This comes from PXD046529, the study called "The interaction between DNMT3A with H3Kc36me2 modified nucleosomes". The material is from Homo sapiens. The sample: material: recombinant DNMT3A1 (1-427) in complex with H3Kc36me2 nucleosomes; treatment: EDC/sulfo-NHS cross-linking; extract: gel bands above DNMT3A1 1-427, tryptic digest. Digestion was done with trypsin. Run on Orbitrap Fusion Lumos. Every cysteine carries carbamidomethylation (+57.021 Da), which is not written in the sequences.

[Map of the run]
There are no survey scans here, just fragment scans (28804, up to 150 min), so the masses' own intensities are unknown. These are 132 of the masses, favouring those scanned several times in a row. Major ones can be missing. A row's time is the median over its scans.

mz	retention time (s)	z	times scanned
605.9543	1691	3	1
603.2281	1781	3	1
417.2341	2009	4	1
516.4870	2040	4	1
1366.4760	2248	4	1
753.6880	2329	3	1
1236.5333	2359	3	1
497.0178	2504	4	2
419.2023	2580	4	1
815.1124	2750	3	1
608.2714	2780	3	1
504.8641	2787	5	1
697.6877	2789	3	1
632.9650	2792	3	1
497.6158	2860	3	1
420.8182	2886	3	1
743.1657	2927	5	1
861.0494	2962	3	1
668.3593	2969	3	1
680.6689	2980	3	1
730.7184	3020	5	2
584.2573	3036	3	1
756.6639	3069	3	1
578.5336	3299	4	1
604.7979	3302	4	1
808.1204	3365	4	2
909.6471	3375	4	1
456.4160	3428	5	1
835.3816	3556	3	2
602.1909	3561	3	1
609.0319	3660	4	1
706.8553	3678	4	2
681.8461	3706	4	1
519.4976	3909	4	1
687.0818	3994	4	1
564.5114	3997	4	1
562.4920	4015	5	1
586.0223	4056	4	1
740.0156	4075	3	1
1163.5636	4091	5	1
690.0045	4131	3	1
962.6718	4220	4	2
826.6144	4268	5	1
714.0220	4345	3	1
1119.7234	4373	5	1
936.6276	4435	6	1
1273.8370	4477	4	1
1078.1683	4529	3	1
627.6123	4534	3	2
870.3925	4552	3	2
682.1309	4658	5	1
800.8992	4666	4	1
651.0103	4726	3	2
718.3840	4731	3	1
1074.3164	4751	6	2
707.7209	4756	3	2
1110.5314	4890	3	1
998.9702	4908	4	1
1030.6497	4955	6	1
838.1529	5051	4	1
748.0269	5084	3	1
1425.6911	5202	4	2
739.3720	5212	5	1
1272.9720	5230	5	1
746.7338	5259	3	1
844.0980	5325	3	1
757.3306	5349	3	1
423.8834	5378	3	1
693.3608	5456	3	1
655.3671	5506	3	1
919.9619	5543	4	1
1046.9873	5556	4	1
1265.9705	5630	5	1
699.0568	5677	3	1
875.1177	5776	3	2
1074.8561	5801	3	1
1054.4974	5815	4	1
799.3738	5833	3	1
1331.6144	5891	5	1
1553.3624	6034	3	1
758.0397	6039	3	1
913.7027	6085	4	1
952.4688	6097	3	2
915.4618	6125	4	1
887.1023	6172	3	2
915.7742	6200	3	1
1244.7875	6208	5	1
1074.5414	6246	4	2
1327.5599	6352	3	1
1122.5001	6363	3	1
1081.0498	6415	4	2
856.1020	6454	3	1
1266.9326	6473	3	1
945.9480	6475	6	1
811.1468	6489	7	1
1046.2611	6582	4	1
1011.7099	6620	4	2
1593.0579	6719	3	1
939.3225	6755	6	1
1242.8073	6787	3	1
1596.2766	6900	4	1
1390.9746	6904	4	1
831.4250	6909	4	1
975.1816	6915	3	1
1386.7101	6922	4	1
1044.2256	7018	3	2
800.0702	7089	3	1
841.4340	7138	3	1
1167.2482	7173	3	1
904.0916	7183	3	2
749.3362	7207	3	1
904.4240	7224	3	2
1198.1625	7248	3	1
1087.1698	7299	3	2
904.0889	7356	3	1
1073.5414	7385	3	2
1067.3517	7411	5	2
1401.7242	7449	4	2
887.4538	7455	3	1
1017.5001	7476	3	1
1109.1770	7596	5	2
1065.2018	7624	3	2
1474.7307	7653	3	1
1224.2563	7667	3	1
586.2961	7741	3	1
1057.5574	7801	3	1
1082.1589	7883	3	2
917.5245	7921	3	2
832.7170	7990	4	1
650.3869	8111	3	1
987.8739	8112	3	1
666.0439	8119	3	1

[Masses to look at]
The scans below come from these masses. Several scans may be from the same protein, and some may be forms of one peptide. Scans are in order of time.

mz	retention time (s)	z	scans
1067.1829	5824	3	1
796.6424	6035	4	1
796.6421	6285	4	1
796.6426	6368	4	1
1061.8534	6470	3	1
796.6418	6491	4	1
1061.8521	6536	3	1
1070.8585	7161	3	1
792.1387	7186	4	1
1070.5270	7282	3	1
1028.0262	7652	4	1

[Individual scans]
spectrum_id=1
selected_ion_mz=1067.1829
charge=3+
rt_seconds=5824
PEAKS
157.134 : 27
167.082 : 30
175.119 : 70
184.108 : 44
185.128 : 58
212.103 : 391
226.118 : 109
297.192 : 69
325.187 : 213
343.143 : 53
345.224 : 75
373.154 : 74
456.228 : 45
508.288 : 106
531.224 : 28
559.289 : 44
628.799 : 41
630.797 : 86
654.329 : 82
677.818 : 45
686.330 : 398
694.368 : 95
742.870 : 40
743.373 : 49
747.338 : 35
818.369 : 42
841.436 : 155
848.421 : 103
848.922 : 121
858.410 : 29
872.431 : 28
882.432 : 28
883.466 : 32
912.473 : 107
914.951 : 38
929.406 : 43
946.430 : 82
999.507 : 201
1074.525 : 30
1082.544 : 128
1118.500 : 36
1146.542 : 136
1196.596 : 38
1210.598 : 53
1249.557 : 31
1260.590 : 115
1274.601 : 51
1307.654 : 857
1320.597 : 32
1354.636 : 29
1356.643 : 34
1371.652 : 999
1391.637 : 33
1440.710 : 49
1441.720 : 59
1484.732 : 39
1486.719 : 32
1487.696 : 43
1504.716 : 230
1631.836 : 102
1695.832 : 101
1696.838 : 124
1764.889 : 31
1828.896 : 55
ID: IAATM(+15.99)ENAQKGEIMPNIPQM(+15.99)SAFWYAVR (confidence 0.99)
Source protein: Maltose/maltodextrin-binding periplasmic protein (malE, P0AEX9, Escherichia coli)
Interpreted peaks: 175.119 (y1) | 345.224 (y3) | 508.288 (y4) | 694.368 (y5) | 841.436 (y6) | 912.473 (y7) | 999.507 (y8) | 1146.542 (y9) | 1274.601 (y10) | 1371.652 (y11) | 686.330 (y11^2) | 1484.732 (y12) | 742.870 (y12^2) | 1695.832 (y14) | 848.421 (y14^2) | 185.128 (b2) | 747.338 (b7) | 818.369 (b8) | 946.430 (b9) | 1074.525 (b10) | 1260.590 (b12) | 630.797 (b12^2) | 1504.716 (b14) | 858.410 (b16^2) | 1828.896 (b17) | 914.951 (b17^2) | 1082.544 (y9-CH4SO) | 1210.598 (y10-CH4SO) | 628.799 (y10-H2O^2) | 1307.654 (y11-CH4SO) | 1354.636 (y11-NH3) | 654.329 (y11-CH4SO^2) | 677.818 (y11-NH3^2) | 1631.836 (y14-CH4SO) | 882.432 (b9-CH4SO) | 929.406 (b9-NH3) | 1196.596 (b12-CH4SO) | 1356.643 (b13-NH3) | 1440.710 (b14-CH4SO) | 1487.696 (b14-NH3) | 1764.889 (b17-CH4SO) | 157.134 (a2) | 184.108 (int(PN-CO)) | 212.103 (int(PN)) | 226.118 (int(PQ)) | 325.187 (int(PNI)) | 343.143 (int(MPN)) | 373.154 (int(PQM(+15.99))) | 456.228 (int(IMPN)) | 531.224 (int(PQM(+15.99)SA)) | 743.373 (y12^2+i) | 848.922 (y14^2+i) | 1441.720 (b14-CH4SO+i) | 1696.838 (y14+i)

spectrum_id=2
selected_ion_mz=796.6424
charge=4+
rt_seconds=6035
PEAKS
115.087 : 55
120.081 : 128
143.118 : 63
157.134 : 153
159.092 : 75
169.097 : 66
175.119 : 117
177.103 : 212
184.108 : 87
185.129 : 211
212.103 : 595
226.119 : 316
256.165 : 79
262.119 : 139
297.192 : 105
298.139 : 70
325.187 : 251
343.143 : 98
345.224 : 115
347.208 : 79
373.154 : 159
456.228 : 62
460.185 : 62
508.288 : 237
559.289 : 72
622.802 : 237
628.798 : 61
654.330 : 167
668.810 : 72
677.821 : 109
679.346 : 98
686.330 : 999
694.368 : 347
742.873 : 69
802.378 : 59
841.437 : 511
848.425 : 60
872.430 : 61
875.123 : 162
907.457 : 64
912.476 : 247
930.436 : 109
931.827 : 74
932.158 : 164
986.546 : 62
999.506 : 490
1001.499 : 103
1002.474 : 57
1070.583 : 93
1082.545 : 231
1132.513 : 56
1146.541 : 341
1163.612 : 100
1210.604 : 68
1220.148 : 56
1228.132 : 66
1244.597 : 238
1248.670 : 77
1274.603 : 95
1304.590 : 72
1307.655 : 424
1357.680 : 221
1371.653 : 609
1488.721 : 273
Relative to scan 1, this peptide measures about 15.99 Da lighter. Shared peaks include scan 1's y7, y8, y9, y10, y11, y11^2, y12^2 and y14^2. Shifted by that mass, divided by the ion's charge: scan 1's b8 to 802.378, b9 to 930.436, b12 to 1244.597, b12^2 to 622.802, b14 to 1488.721.
ID: IAATMENAQKGEIMPNIPQM(+15.99)SAFWYAVR (confidence 0.99)
Source protein: Maltose/maltodextrin-binding periplasmic protein (malE, P0AEX9, Escherichia coli)
Interpreted peaks: 175.119 (y1) | 345.224 (y3) | 508.288 (y4) | 694.368 (y5) | 841.437 (y6) | 912.476 (y7) | 999.506 (y8) | 1146.541 (y9) | 1274.603 (y10) | 1371.653 (y11) | 686.330 (y11^2) | 742.873 (y12^2) | 848.425 (y14^2) | 185.129 (b2) | 256.165 (b3) | 802.378 (b8) | 930.436 (b9) | 1244.597 (b12) | 622.802 (b12^2) | 1357.680 (b13) | 679.346 (b13^2) | 1488.721 (b14) | 1082.545 (y9-CH4SO) | 1210.604 (y10-CH4SO) | 628.798 (y10-H2O^2) | 1307.655 (y11-CH4SO) | 654.330 (y11-CH4SO^2) | 677.821 (y11-NH3^2) | 157.134 (a2) | 184.108 (int(PN-CO)) | 212.103 (int(PN)) | 226.119 (int(PQ)) | 325.187 (int(PNI)) | 343.143 (int(MPN)) | 373.154 (int(PQM(+15.99))) | 456.228 (int(IMPN)) | 460.185 (int(PQM(+15.99)S)) | 120.081 (imm(F)) | 159.092 (imm(W))

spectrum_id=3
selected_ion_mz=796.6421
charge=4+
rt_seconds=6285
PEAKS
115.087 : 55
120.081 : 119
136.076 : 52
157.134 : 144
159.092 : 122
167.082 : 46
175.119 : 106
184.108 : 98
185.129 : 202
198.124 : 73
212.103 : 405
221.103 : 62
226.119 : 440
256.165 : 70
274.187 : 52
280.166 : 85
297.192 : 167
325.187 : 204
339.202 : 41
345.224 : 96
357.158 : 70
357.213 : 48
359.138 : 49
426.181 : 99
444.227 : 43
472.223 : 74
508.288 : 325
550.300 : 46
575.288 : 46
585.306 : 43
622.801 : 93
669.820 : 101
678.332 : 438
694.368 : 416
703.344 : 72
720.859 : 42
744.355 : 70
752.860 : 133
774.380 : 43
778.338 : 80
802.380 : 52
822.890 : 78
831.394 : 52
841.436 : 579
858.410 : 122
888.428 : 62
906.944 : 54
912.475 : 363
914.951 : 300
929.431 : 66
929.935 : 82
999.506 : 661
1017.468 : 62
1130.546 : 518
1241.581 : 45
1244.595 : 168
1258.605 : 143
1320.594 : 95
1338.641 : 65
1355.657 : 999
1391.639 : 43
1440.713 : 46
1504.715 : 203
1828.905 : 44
Same precursor as scan 2, but 4 min later. A modification may sit on another residue here, which would move the fragments between the two sites. Shared peaks include that scan's b12^2, y1, y3, y4, y5, y6, y7 and y8.
ID: IAATMENAQKGEIM(+15.99)PNIPQMSAFWYAVR (confidence 0.99)
Source protein: Maltose/maltodextrin-binding periplasmic protein (malE, P0AEX9, Escherichia coli)
Interpreted peaks: 175.119 (y1) | 274.187 (y2) | 345.224 (y3) | 508.288 (y4) | 694.368 (y5) | 841.436 (y6) | 912.475 (y7) | 999.506 (y8) | 1130.546 (y9) | 1258.605 (y10) | 1355.657 (y11) | 678.332 (y11^2) | 185.129 (b2) | 256.165 (b3) | 357.213 (b4) | 802.380 (b8) | 1244.595 (b12) | 622.801 (b12^2) | 1504.715 (b14) | 752.860 (b14^2) | 858.410 (b16^2) | 1828.905 (b17) | 914.951 (b17^2) | 1338.641 (b24^2) | 1241.581 (y10-NH3) | 669.820 (y11-NH3^2) | 339.202 (b4-H2O) | 1440.713 (b14-CH4SO) | 744.355 (b14-NH3^2) | 157.134 (a2) | 774.380 (a8) | 184.108 (int(PN-CO)) | 198.124 (int(PQ-CO)) | 212.103 (int(PN)) | 226.119 (int(PQ)) | 325.187 (int(PNI)) | 357.158 (int(PQM)) | 359.138 (int(M(+15.99)PN)) | 472.223 (int(IM(+15.99)PN)) | 550.300 (int(PNIPQ)) | 120.081 (imm(F)) | 136.076 (imm(Y)) | 159.092 (imm(W))

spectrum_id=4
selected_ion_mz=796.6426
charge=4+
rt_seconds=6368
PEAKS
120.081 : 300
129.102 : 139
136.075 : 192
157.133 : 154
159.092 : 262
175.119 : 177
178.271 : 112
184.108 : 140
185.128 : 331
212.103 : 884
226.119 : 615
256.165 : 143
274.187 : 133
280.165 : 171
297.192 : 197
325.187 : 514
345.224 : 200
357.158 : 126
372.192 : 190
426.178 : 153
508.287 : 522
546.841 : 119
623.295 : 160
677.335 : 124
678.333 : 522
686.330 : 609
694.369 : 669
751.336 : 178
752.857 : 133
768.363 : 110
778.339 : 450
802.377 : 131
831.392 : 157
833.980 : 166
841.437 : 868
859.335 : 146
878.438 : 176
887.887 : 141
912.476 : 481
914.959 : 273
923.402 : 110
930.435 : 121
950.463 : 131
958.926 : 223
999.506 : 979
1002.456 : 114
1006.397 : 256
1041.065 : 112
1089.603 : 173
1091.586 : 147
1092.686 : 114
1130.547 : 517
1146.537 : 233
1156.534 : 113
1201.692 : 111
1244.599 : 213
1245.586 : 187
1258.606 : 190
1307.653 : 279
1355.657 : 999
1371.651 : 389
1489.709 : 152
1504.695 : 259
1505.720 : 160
Same precursor as scan 2, but 6 min later. A modification may sit on another residue here, which would move the fragments between the two sites. Shared peaks include that scan's b12, y1, y3, y4, y5, y6, y7 and y8.
ID: IAATMENAQKGEIM(+15.99)PNIPQMSAFWYAVR (confidence 0.98)
Source protein: Maltose/maltodextrin-binding periplasmic protein (malE, P0AEX9, Escherichia coli)
Interpreted peaks: 175.119 (y1) | 274.187 (y2) | 345.224 (y3) | 508.287 (y4) | 694.369 (y5) | 841.437 (y6) | 912.476 (y7) | 999.506 (y8) | 1130.547 (y9) | 1258.606 (y10) | 1355.657 (y11) | 678.333 (y11^2) | 185.128 (b2) | 256.165 (b3) | 802.377 (b8) | 930.435 (b9) | 1244.599 (b12) | 752.857 (b14^2) | 914.959 (b17^2) | 1245.586 (b23^2) | 677.335 (y5-NH3) | 157.133 (a2) | 184.108 (int(PN-CO)) | 212.103 (int(PN)) | 226.119 (int(PQ)) | 325.187 (int(PNI)) | 357.158 (int(PQM)) | 120.081 (imm(F)) | 136.075 (imm(Y)) | 159.092 (imm(W))

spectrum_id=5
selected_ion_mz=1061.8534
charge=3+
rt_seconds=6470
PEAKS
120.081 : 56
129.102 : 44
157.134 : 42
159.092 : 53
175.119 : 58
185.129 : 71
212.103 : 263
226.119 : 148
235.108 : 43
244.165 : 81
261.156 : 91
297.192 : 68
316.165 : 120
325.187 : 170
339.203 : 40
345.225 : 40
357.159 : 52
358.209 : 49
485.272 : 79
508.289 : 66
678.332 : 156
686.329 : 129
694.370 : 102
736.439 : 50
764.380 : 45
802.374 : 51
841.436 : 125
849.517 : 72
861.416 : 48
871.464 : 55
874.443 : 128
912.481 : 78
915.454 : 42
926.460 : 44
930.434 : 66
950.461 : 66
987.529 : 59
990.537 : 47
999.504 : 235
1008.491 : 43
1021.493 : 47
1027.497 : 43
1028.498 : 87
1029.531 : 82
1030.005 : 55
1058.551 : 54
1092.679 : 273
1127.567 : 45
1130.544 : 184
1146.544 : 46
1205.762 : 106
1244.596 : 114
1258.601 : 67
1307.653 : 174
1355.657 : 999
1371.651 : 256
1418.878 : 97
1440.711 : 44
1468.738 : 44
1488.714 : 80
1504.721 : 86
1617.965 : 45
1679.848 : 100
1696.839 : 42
The same neutral mass as scan 3, in a different charge state, but 3 min later. Shared peaks include that scan's y5, y6, y7, y8, y9, y10, y11 and y11^2.
ID: IAATMENAQKGEIM(+15.99)PNIPQMSAFWYAVR (confidence 0.99)
Source protein: Maltose/maltodextrin-binding periplasmic protein (malE, P0AEX9, Escherichia coli)
Interpreted peaks: 175.119 (y1) | 345.225 (y3) | 508.289 (y4) | 694.370 (y5) | 841.436 (y6) | 912.481 (y7) | 999.504 (y8) | 1130.544 (y9) | 1258.601 (y10) | 1355.657 (y11) | 678.332 (y11^2) | 1468.738 (y12) | 1679.848 (y14) | 1127.567 (y19^2) | 185.129 (b2) | 802.374 (b8) | 930.434 (b9) | 1244.596 (b12) | 1504.721 (b14) | 1027.497 (b19^2) | 339.203 (b4-H2O) | 1440.711 (b14-CH4SO) | 157.134 (a2) | 212.103 (int(PN)) | 226.119 (int(PQ)) | 235.108 (int(YA)) | 325.187 (int(PNI)) | 357.159 (int(PQM)) | 120.081 (imm(F)) | 159.092 (imm(W))

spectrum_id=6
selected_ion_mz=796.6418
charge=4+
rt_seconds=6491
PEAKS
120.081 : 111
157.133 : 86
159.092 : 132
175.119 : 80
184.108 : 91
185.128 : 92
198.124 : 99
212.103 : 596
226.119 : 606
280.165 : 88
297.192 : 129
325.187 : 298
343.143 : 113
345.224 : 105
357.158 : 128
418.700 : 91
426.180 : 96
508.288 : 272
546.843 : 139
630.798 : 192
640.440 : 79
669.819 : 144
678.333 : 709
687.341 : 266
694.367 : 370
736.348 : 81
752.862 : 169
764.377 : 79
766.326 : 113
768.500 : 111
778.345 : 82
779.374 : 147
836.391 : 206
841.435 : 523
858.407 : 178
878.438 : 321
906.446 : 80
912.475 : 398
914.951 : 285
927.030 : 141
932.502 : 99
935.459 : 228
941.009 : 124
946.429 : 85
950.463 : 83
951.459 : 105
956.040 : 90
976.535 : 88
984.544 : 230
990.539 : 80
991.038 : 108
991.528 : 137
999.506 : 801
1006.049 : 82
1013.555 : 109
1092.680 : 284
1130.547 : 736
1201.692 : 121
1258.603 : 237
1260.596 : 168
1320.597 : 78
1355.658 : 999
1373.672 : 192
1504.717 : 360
Same neutral mass as scan 5, in a different charge state and at about the same time. A modification may sit on another residue here, which would move the fragments between the two sites. Recurring here: scan 5's y5, y6, y7, y8, y9, y10, y11 and y11^2.
ID: IAATM(+15.99)ENAQKGEIMPNIPQMSAFWYAVR (confidence 0.99)
Source protein: Maltose/maltodextrin-binding periplasmic protein (malE, P0AEX9, Escherichia coli)
Interpreted peaks: 175.119 (y1) | 345.224 (y3) | 508.288 (y4) | 694.367 (y5) | 841.435 (y6) | 912.475 (y7) | 999.506 (y8) | 1130.547 (y9) | 1258.603 (y10) | 1355.658 (y11) | 678.333 (y11^2) | 185.128 (b2) | 946.429 (b9) | 1260.596 (b12) | 630.798 (b12^2) | 1373.672 (b13) | 687.341 (b13^2) | 1504.717 (b14) | 752.862 (b14^2) | 858.407 (b16^2) | 914.951 (b17^2) | 669.819 (y11-NH3^2) | 157.133 (a2) | 184.108 (int(PN-CO)) | 198.124 (int(PQ-CO)) | 212.103 (int(PN)) | 226.119 (int(PQ)) | 325.187 (int(PNI)) | 343.143 (int(MPN)) | 357.158 (int(PQM)) | 120.081 (imm(F)) | 159.092 (imm(W))

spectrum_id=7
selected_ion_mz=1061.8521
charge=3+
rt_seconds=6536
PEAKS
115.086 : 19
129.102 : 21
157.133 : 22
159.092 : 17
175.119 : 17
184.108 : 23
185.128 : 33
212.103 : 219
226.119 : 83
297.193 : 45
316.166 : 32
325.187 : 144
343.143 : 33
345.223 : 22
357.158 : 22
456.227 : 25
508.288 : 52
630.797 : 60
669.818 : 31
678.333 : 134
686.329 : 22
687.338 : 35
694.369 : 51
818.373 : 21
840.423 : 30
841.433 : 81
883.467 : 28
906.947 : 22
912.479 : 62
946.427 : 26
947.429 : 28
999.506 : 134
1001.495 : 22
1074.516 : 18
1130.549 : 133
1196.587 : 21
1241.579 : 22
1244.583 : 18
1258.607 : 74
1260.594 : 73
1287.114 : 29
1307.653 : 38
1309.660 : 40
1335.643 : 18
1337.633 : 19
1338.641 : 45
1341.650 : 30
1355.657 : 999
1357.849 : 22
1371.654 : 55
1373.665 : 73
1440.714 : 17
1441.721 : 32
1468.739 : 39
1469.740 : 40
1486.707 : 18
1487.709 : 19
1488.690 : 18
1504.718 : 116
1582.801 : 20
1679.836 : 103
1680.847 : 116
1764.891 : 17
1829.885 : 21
Same neutral mass as scan 6, at another charge. Recurring here: that scan's y5, y6, y7, y8, y9, y10, y11 and y11^2.
ID: IAATM(+15.99)ENAQKGEIMPNIPQMSAFWYAVR (confidence 0.99)
Source protein: Maltose/maltodextrin-binding periplasmic protein (malE, P0AEX9, Escherichia coli)
Interpreted peaks: 175.119 (y1) | 345.223 (y3) | 508.288 (y4) | 694.369 (y5) | 841.433 (y6) | 912.479 (y7) | 999.506 (y8) | 1130.549 (y9) | 1258.607 (y10) | 1355.657 (y11) | 678.333 (y11^2) | 1468.739 (y12) | 1582.801 (y13) | 1679.836 (y14) | 840.423 (y14^2) | 185.128 (b2) | 818.373 (b8) | 946.427 (b9) | 1074.516 (b10) | 1260.594 (b12) | 630.797 (b12^2) | 1373.665 (b13) | 687.338 (b13^2) | 1504.718 (b14) | 1338.641 (b24^2) | 1241.579 (y10-NH3) | 1337.633 (y11-H2O) | 669.818 (y11-NH3^2) | 1196.587 (b12-CH4SO) | 1440.714 (b14-CH4SO) | 1486.707 (b14-H2O) | 1764.891 (b17-CH4SO) | 157.133 (a2) | 184.108 (int(PN-CO)) | 212.103 (int(PN)) | 226.119 (int(PQ)) | 325.187 (int(PNI)) | 343.143 (int(MPN)) | 357.158 (int(PQM)) | 456.227 (int(IMPN)) | 159.092 (imm(W)) | 947.429 (b9+i) | 1469.740 (y12+i) | 1487.709 (b14-H2O+i) | 1680.847 (y14+i)

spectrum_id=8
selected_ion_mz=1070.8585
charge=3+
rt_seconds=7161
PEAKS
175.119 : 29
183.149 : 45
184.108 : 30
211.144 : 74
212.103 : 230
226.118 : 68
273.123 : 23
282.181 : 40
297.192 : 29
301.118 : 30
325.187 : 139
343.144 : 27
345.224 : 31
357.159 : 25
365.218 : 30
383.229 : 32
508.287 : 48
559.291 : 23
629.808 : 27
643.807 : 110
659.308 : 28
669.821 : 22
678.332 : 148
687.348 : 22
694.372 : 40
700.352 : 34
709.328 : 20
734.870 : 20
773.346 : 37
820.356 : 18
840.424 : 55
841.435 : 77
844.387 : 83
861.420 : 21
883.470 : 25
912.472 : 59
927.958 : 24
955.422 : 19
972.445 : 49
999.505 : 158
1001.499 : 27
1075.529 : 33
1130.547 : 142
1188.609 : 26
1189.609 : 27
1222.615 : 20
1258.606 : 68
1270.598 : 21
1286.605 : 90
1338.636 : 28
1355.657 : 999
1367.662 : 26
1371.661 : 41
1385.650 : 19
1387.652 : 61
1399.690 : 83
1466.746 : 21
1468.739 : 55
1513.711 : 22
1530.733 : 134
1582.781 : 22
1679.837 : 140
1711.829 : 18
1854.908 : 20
ID: (+42.01)-IAATMENAQKGEIMPNIPQMSAFWYAVR as its M+1 isotope (confidence 0.99)
Source protein: Maltose/maltodextrin-binding periplasmic protein (malE, P0AEX9, Escherichia coli)
Interpreted peaks: 175.119 (y1) | 345.224 (y3) | 508.287 (y4) | 694.372 (y5) | 841.435 (y6) | 912.472 (y7) | 999.505 (y8) | 1130.547 (y9) | 1258.606 (y10) | 629.808 (y10^2) | 1355.657 (y11) | 678.332 (y11^2) | 1468.739 (y12) | 734.870 (y12^2) | 1582.781 (y13) | 1679.837 (y14) | 840.424 (y14^2) | 659.308 (b6) | 773.346 (b7) | 844.387 (b8) | 972.445 (b9) | 1286.605 (b12) | 643.807 (b12^2) | 1399.690 (b13) | 700.352 (b13^2) | 1530.733 (b14) | 1854.908 (b17) | 927.958 (b17^2) | 1338.636 (y11-NH3) | 669.821 (y11-NH3^2) | 955.422 (b9-NH3) | 1513.711 (b14-NH3) | 183.149 (int(IP-CO)) | 184.108 (int(PN-CO)) | 211.144 (int(IP)) | 212.103 (int(PN)) | 226.118 (int(PQ)) | 325.187 (int(PNI)) | 343.144 (int(MPN)) | 357.159 (int(PQM))

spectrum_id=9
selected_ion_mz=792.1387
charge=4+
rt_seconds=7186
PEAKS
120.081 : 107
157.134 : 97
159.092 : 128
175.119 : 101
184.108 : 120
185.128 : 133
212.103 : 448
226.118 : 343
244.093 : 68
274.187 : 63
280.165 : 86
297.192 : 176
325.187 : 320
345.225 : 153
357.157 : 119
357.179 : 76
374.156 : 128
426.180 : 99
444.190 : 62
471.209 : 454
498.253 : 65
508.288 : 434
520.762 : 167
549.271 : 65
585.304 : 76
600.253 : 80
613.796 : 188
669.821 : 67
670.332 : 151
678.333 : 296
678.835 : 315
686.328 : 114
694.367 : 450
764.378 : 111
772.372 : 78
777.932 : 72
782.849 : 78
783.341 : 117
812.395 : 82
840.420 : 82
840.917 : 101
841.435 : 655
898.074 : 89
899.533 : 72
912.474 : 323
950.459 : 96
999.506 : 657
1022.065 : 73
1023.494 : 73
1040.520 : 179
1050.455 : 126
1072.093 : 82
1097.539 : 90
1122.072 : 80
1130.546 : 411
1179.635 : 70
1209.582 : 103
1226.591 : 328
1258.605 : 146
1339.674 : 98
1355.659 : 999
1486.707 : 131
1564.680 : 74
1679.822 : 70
ID: IAATME(-18.01)NAQKGEIM(+15.99)PNIPQMSAFWYAVR (confidence 0.50); else IAAT(-18.01)MENAQKGEIM(+15.99)PNIPQMSAFWYAVR (confidence 0.35)
Too few site-determining ions to place the modification firmly.
Source protein: Maltose/maltodextrin-binding periplasmic protein (malE, P0AEX9, Escherichia coli)
Interpreted peaks, assuming the first: 175.119 (y1) | 274.187 (y2) | 345.225 (y3) | 508.288 (y4) | 694.367 (y5) | 841.435 (y6) | 912.474 (y7) | 999.506 (y8) | 1130.546 (y9) | 1258.605 (y10) | 1355.659 (y11) | 678.333 (y11^2) | 1679.822 (y14) | 840.420 (y14^2) | 185.128 (b2) | 1040.520 (b10) | 520.762 (b10^2) | 1097.539 (b11) | 549.271 (b11^2) | 1226.591 (b12) | 613.796 (b12^2) | 1339.674 (b13) | 670.332 (b13^2) | 1486.707 (b14) | 669.821 (y11-NH3^2) | 1023.494 (b10-NH3) | 157.134 (a2) | 184.108 (int(PN-CO)) | 212.103 (int(PN)) | 226.118 (int(PQ)) | 325.187 (int(PNI)) | 357.157 (int(PQM)) | 444.190 (int(PQMS)) | 120.081 (imm(F)) | 159.092 (imm(W)) | 678.835 (y11^2+i) | 840.917 (y14^2+i)

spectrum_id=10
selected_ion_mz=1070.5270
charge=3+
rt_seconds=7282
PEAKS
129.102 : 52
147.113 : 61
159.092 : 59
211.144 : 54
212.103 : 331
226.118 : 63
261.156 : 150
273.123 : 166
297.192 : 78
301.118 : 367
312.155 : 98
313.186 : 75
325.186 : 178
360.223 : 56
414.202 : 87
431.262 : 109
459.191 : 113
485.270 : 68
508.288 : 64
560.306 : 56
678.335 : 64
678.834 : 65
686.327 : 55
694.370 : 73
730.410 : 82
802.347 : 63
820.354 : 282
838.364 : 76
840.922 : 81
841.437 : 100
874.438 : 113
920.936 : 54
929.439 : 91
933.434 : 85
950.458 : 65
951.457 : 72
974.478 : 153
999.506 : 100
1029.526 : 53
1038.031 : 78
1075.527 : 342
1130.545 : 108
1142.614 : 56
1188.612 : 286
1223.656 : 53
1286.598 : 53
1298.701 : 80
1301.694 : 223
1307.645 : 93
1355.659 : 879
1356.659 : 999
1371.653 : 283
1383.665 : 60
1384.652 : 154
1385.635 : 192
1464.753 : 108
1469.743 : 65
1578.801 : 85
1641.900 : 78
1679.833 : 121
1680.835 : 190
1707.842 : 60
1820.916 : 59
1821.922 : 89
ID: (+26.02)-IAATM(+15.99)ENAQKGEIMPNIPQMSAFWYAVR (confidence 0.30)
Source protein: Maltose/maltodextrin-binding periplasmic protein (malE, P0AEX9, Escherichia coli), if the peptide is right
Interpreted peaks: 508.288 (y4) | 694.370 (y5) | 841.437 (y6) | 999.506 (y8) | 1130.545 (y9) | 1355.659 (y11) | 678.335 (y11^2) | 1679.833 (y14) | 211.144 (b2) | 1286.598 (b12) | 159.092 (imm(W)) | 678.834 (y11^2+i) | 1356.659 (y11+i) | 1680.835 (y14+i)

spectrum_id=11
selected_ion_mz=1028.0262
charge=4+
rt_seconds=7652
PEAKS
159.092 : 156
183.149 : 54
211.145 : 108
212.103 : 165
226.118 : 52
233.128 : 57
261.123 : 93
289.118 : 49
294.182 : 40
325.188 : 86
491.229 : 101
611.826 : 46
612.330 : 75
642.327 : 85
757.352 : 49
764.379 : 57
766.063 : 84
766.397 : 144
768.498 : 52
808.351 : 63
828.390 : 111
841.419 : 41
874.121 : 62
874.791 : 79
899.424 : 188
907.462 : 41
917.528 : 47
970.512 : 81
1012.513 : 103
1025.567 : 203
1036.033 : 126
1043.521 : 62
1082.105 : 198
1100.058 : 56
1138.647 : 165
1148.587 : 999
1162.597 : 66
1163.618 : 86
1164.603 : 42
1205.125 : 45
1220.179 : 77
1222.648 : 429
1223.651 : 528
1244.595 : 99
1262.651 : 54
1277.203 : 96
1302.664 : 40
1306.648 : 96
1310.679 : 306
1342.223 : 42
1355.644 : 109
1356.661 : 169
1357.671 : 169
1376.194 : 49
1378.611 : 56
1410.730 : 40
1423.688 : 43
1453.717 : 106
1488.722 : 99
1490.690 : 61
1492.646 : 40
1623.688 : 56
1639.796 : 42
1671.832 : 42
ID: IAATMENAQKGEIMPNIPQMSAFWYAVRTAVINAASGR as its M+1 isotope (confidence 0.60)
Source protein: Maltose/maltodextrin-binding periplasmic protein (malE, P0AEX9, Escherichia coli), if the peptide is right
Interpreted peaks: 970.512 (y18^2) | 1036.033 (y19^2) | 1100.058 (y20^2) | 1148.587 (y21^2) | 766.063 (y21^3) | 1205.125 (y22^2) | 1310.679 (y24^2) | 874.121 (y24^3) | 1376.194 (y25^2) | 1164.603 (y32^3) | 1244.595 (b12) | 1357.671 (b13) | 1488.722 (b14) | 325.188 (int(PNI)) | 159.092 (imm(W)) | 766.397 (y21^3+i)

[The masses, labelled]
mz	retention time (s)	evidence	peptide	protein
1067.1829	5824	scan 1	IAATM(+15.99)ENAQKGEIMPNIPQM(+15.99)SAFWYAVR	malE
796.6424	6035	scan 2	IAATMENAQKGEIMPNIPQM(+15.99)SAFWYAVR	malE
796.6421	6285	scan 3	IAATMENAQKGEIM(+15.99)PNIPQMSAFWYAVR	malE
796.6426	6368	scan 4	IAATMENAQKGEIM(+15.99)PNIPQMSAFWYAVR	malE
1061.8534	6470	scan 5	IAATMENAQKGEIM(+15.99)PNIPQMSAFWYAVR	malE
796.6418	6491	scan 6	IAATM(+15.99)ENAQKGEIMPNIPQMSAFWYAVR	malE
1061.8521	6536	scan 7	IAATM(+15.99)ENAQKGEIMPNIPQMSAFWYAVR	malE
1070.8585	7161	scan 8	(+42.01)-IAATMENAQKGEIMPNIPQMSAFWYAVR as its M+1 isotope	malE
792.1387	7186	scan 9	IAATME(-18.01)NAQKGEIM(+15.99)PNIPQMSAFWYAVR (site uncertain)	malE
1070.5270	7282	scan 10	(+26.02)-IAATM(+15.99)ENAQKGEIMPNIPQMSAFWYAVR (only a guess)	malE, if the peptide is right
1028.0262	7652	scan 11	IAATMENAQKGEIMPNIPQMSAFWYAVRTAVINAASGR as its M+1 isotope (uncertain)	malE, if the peptide is right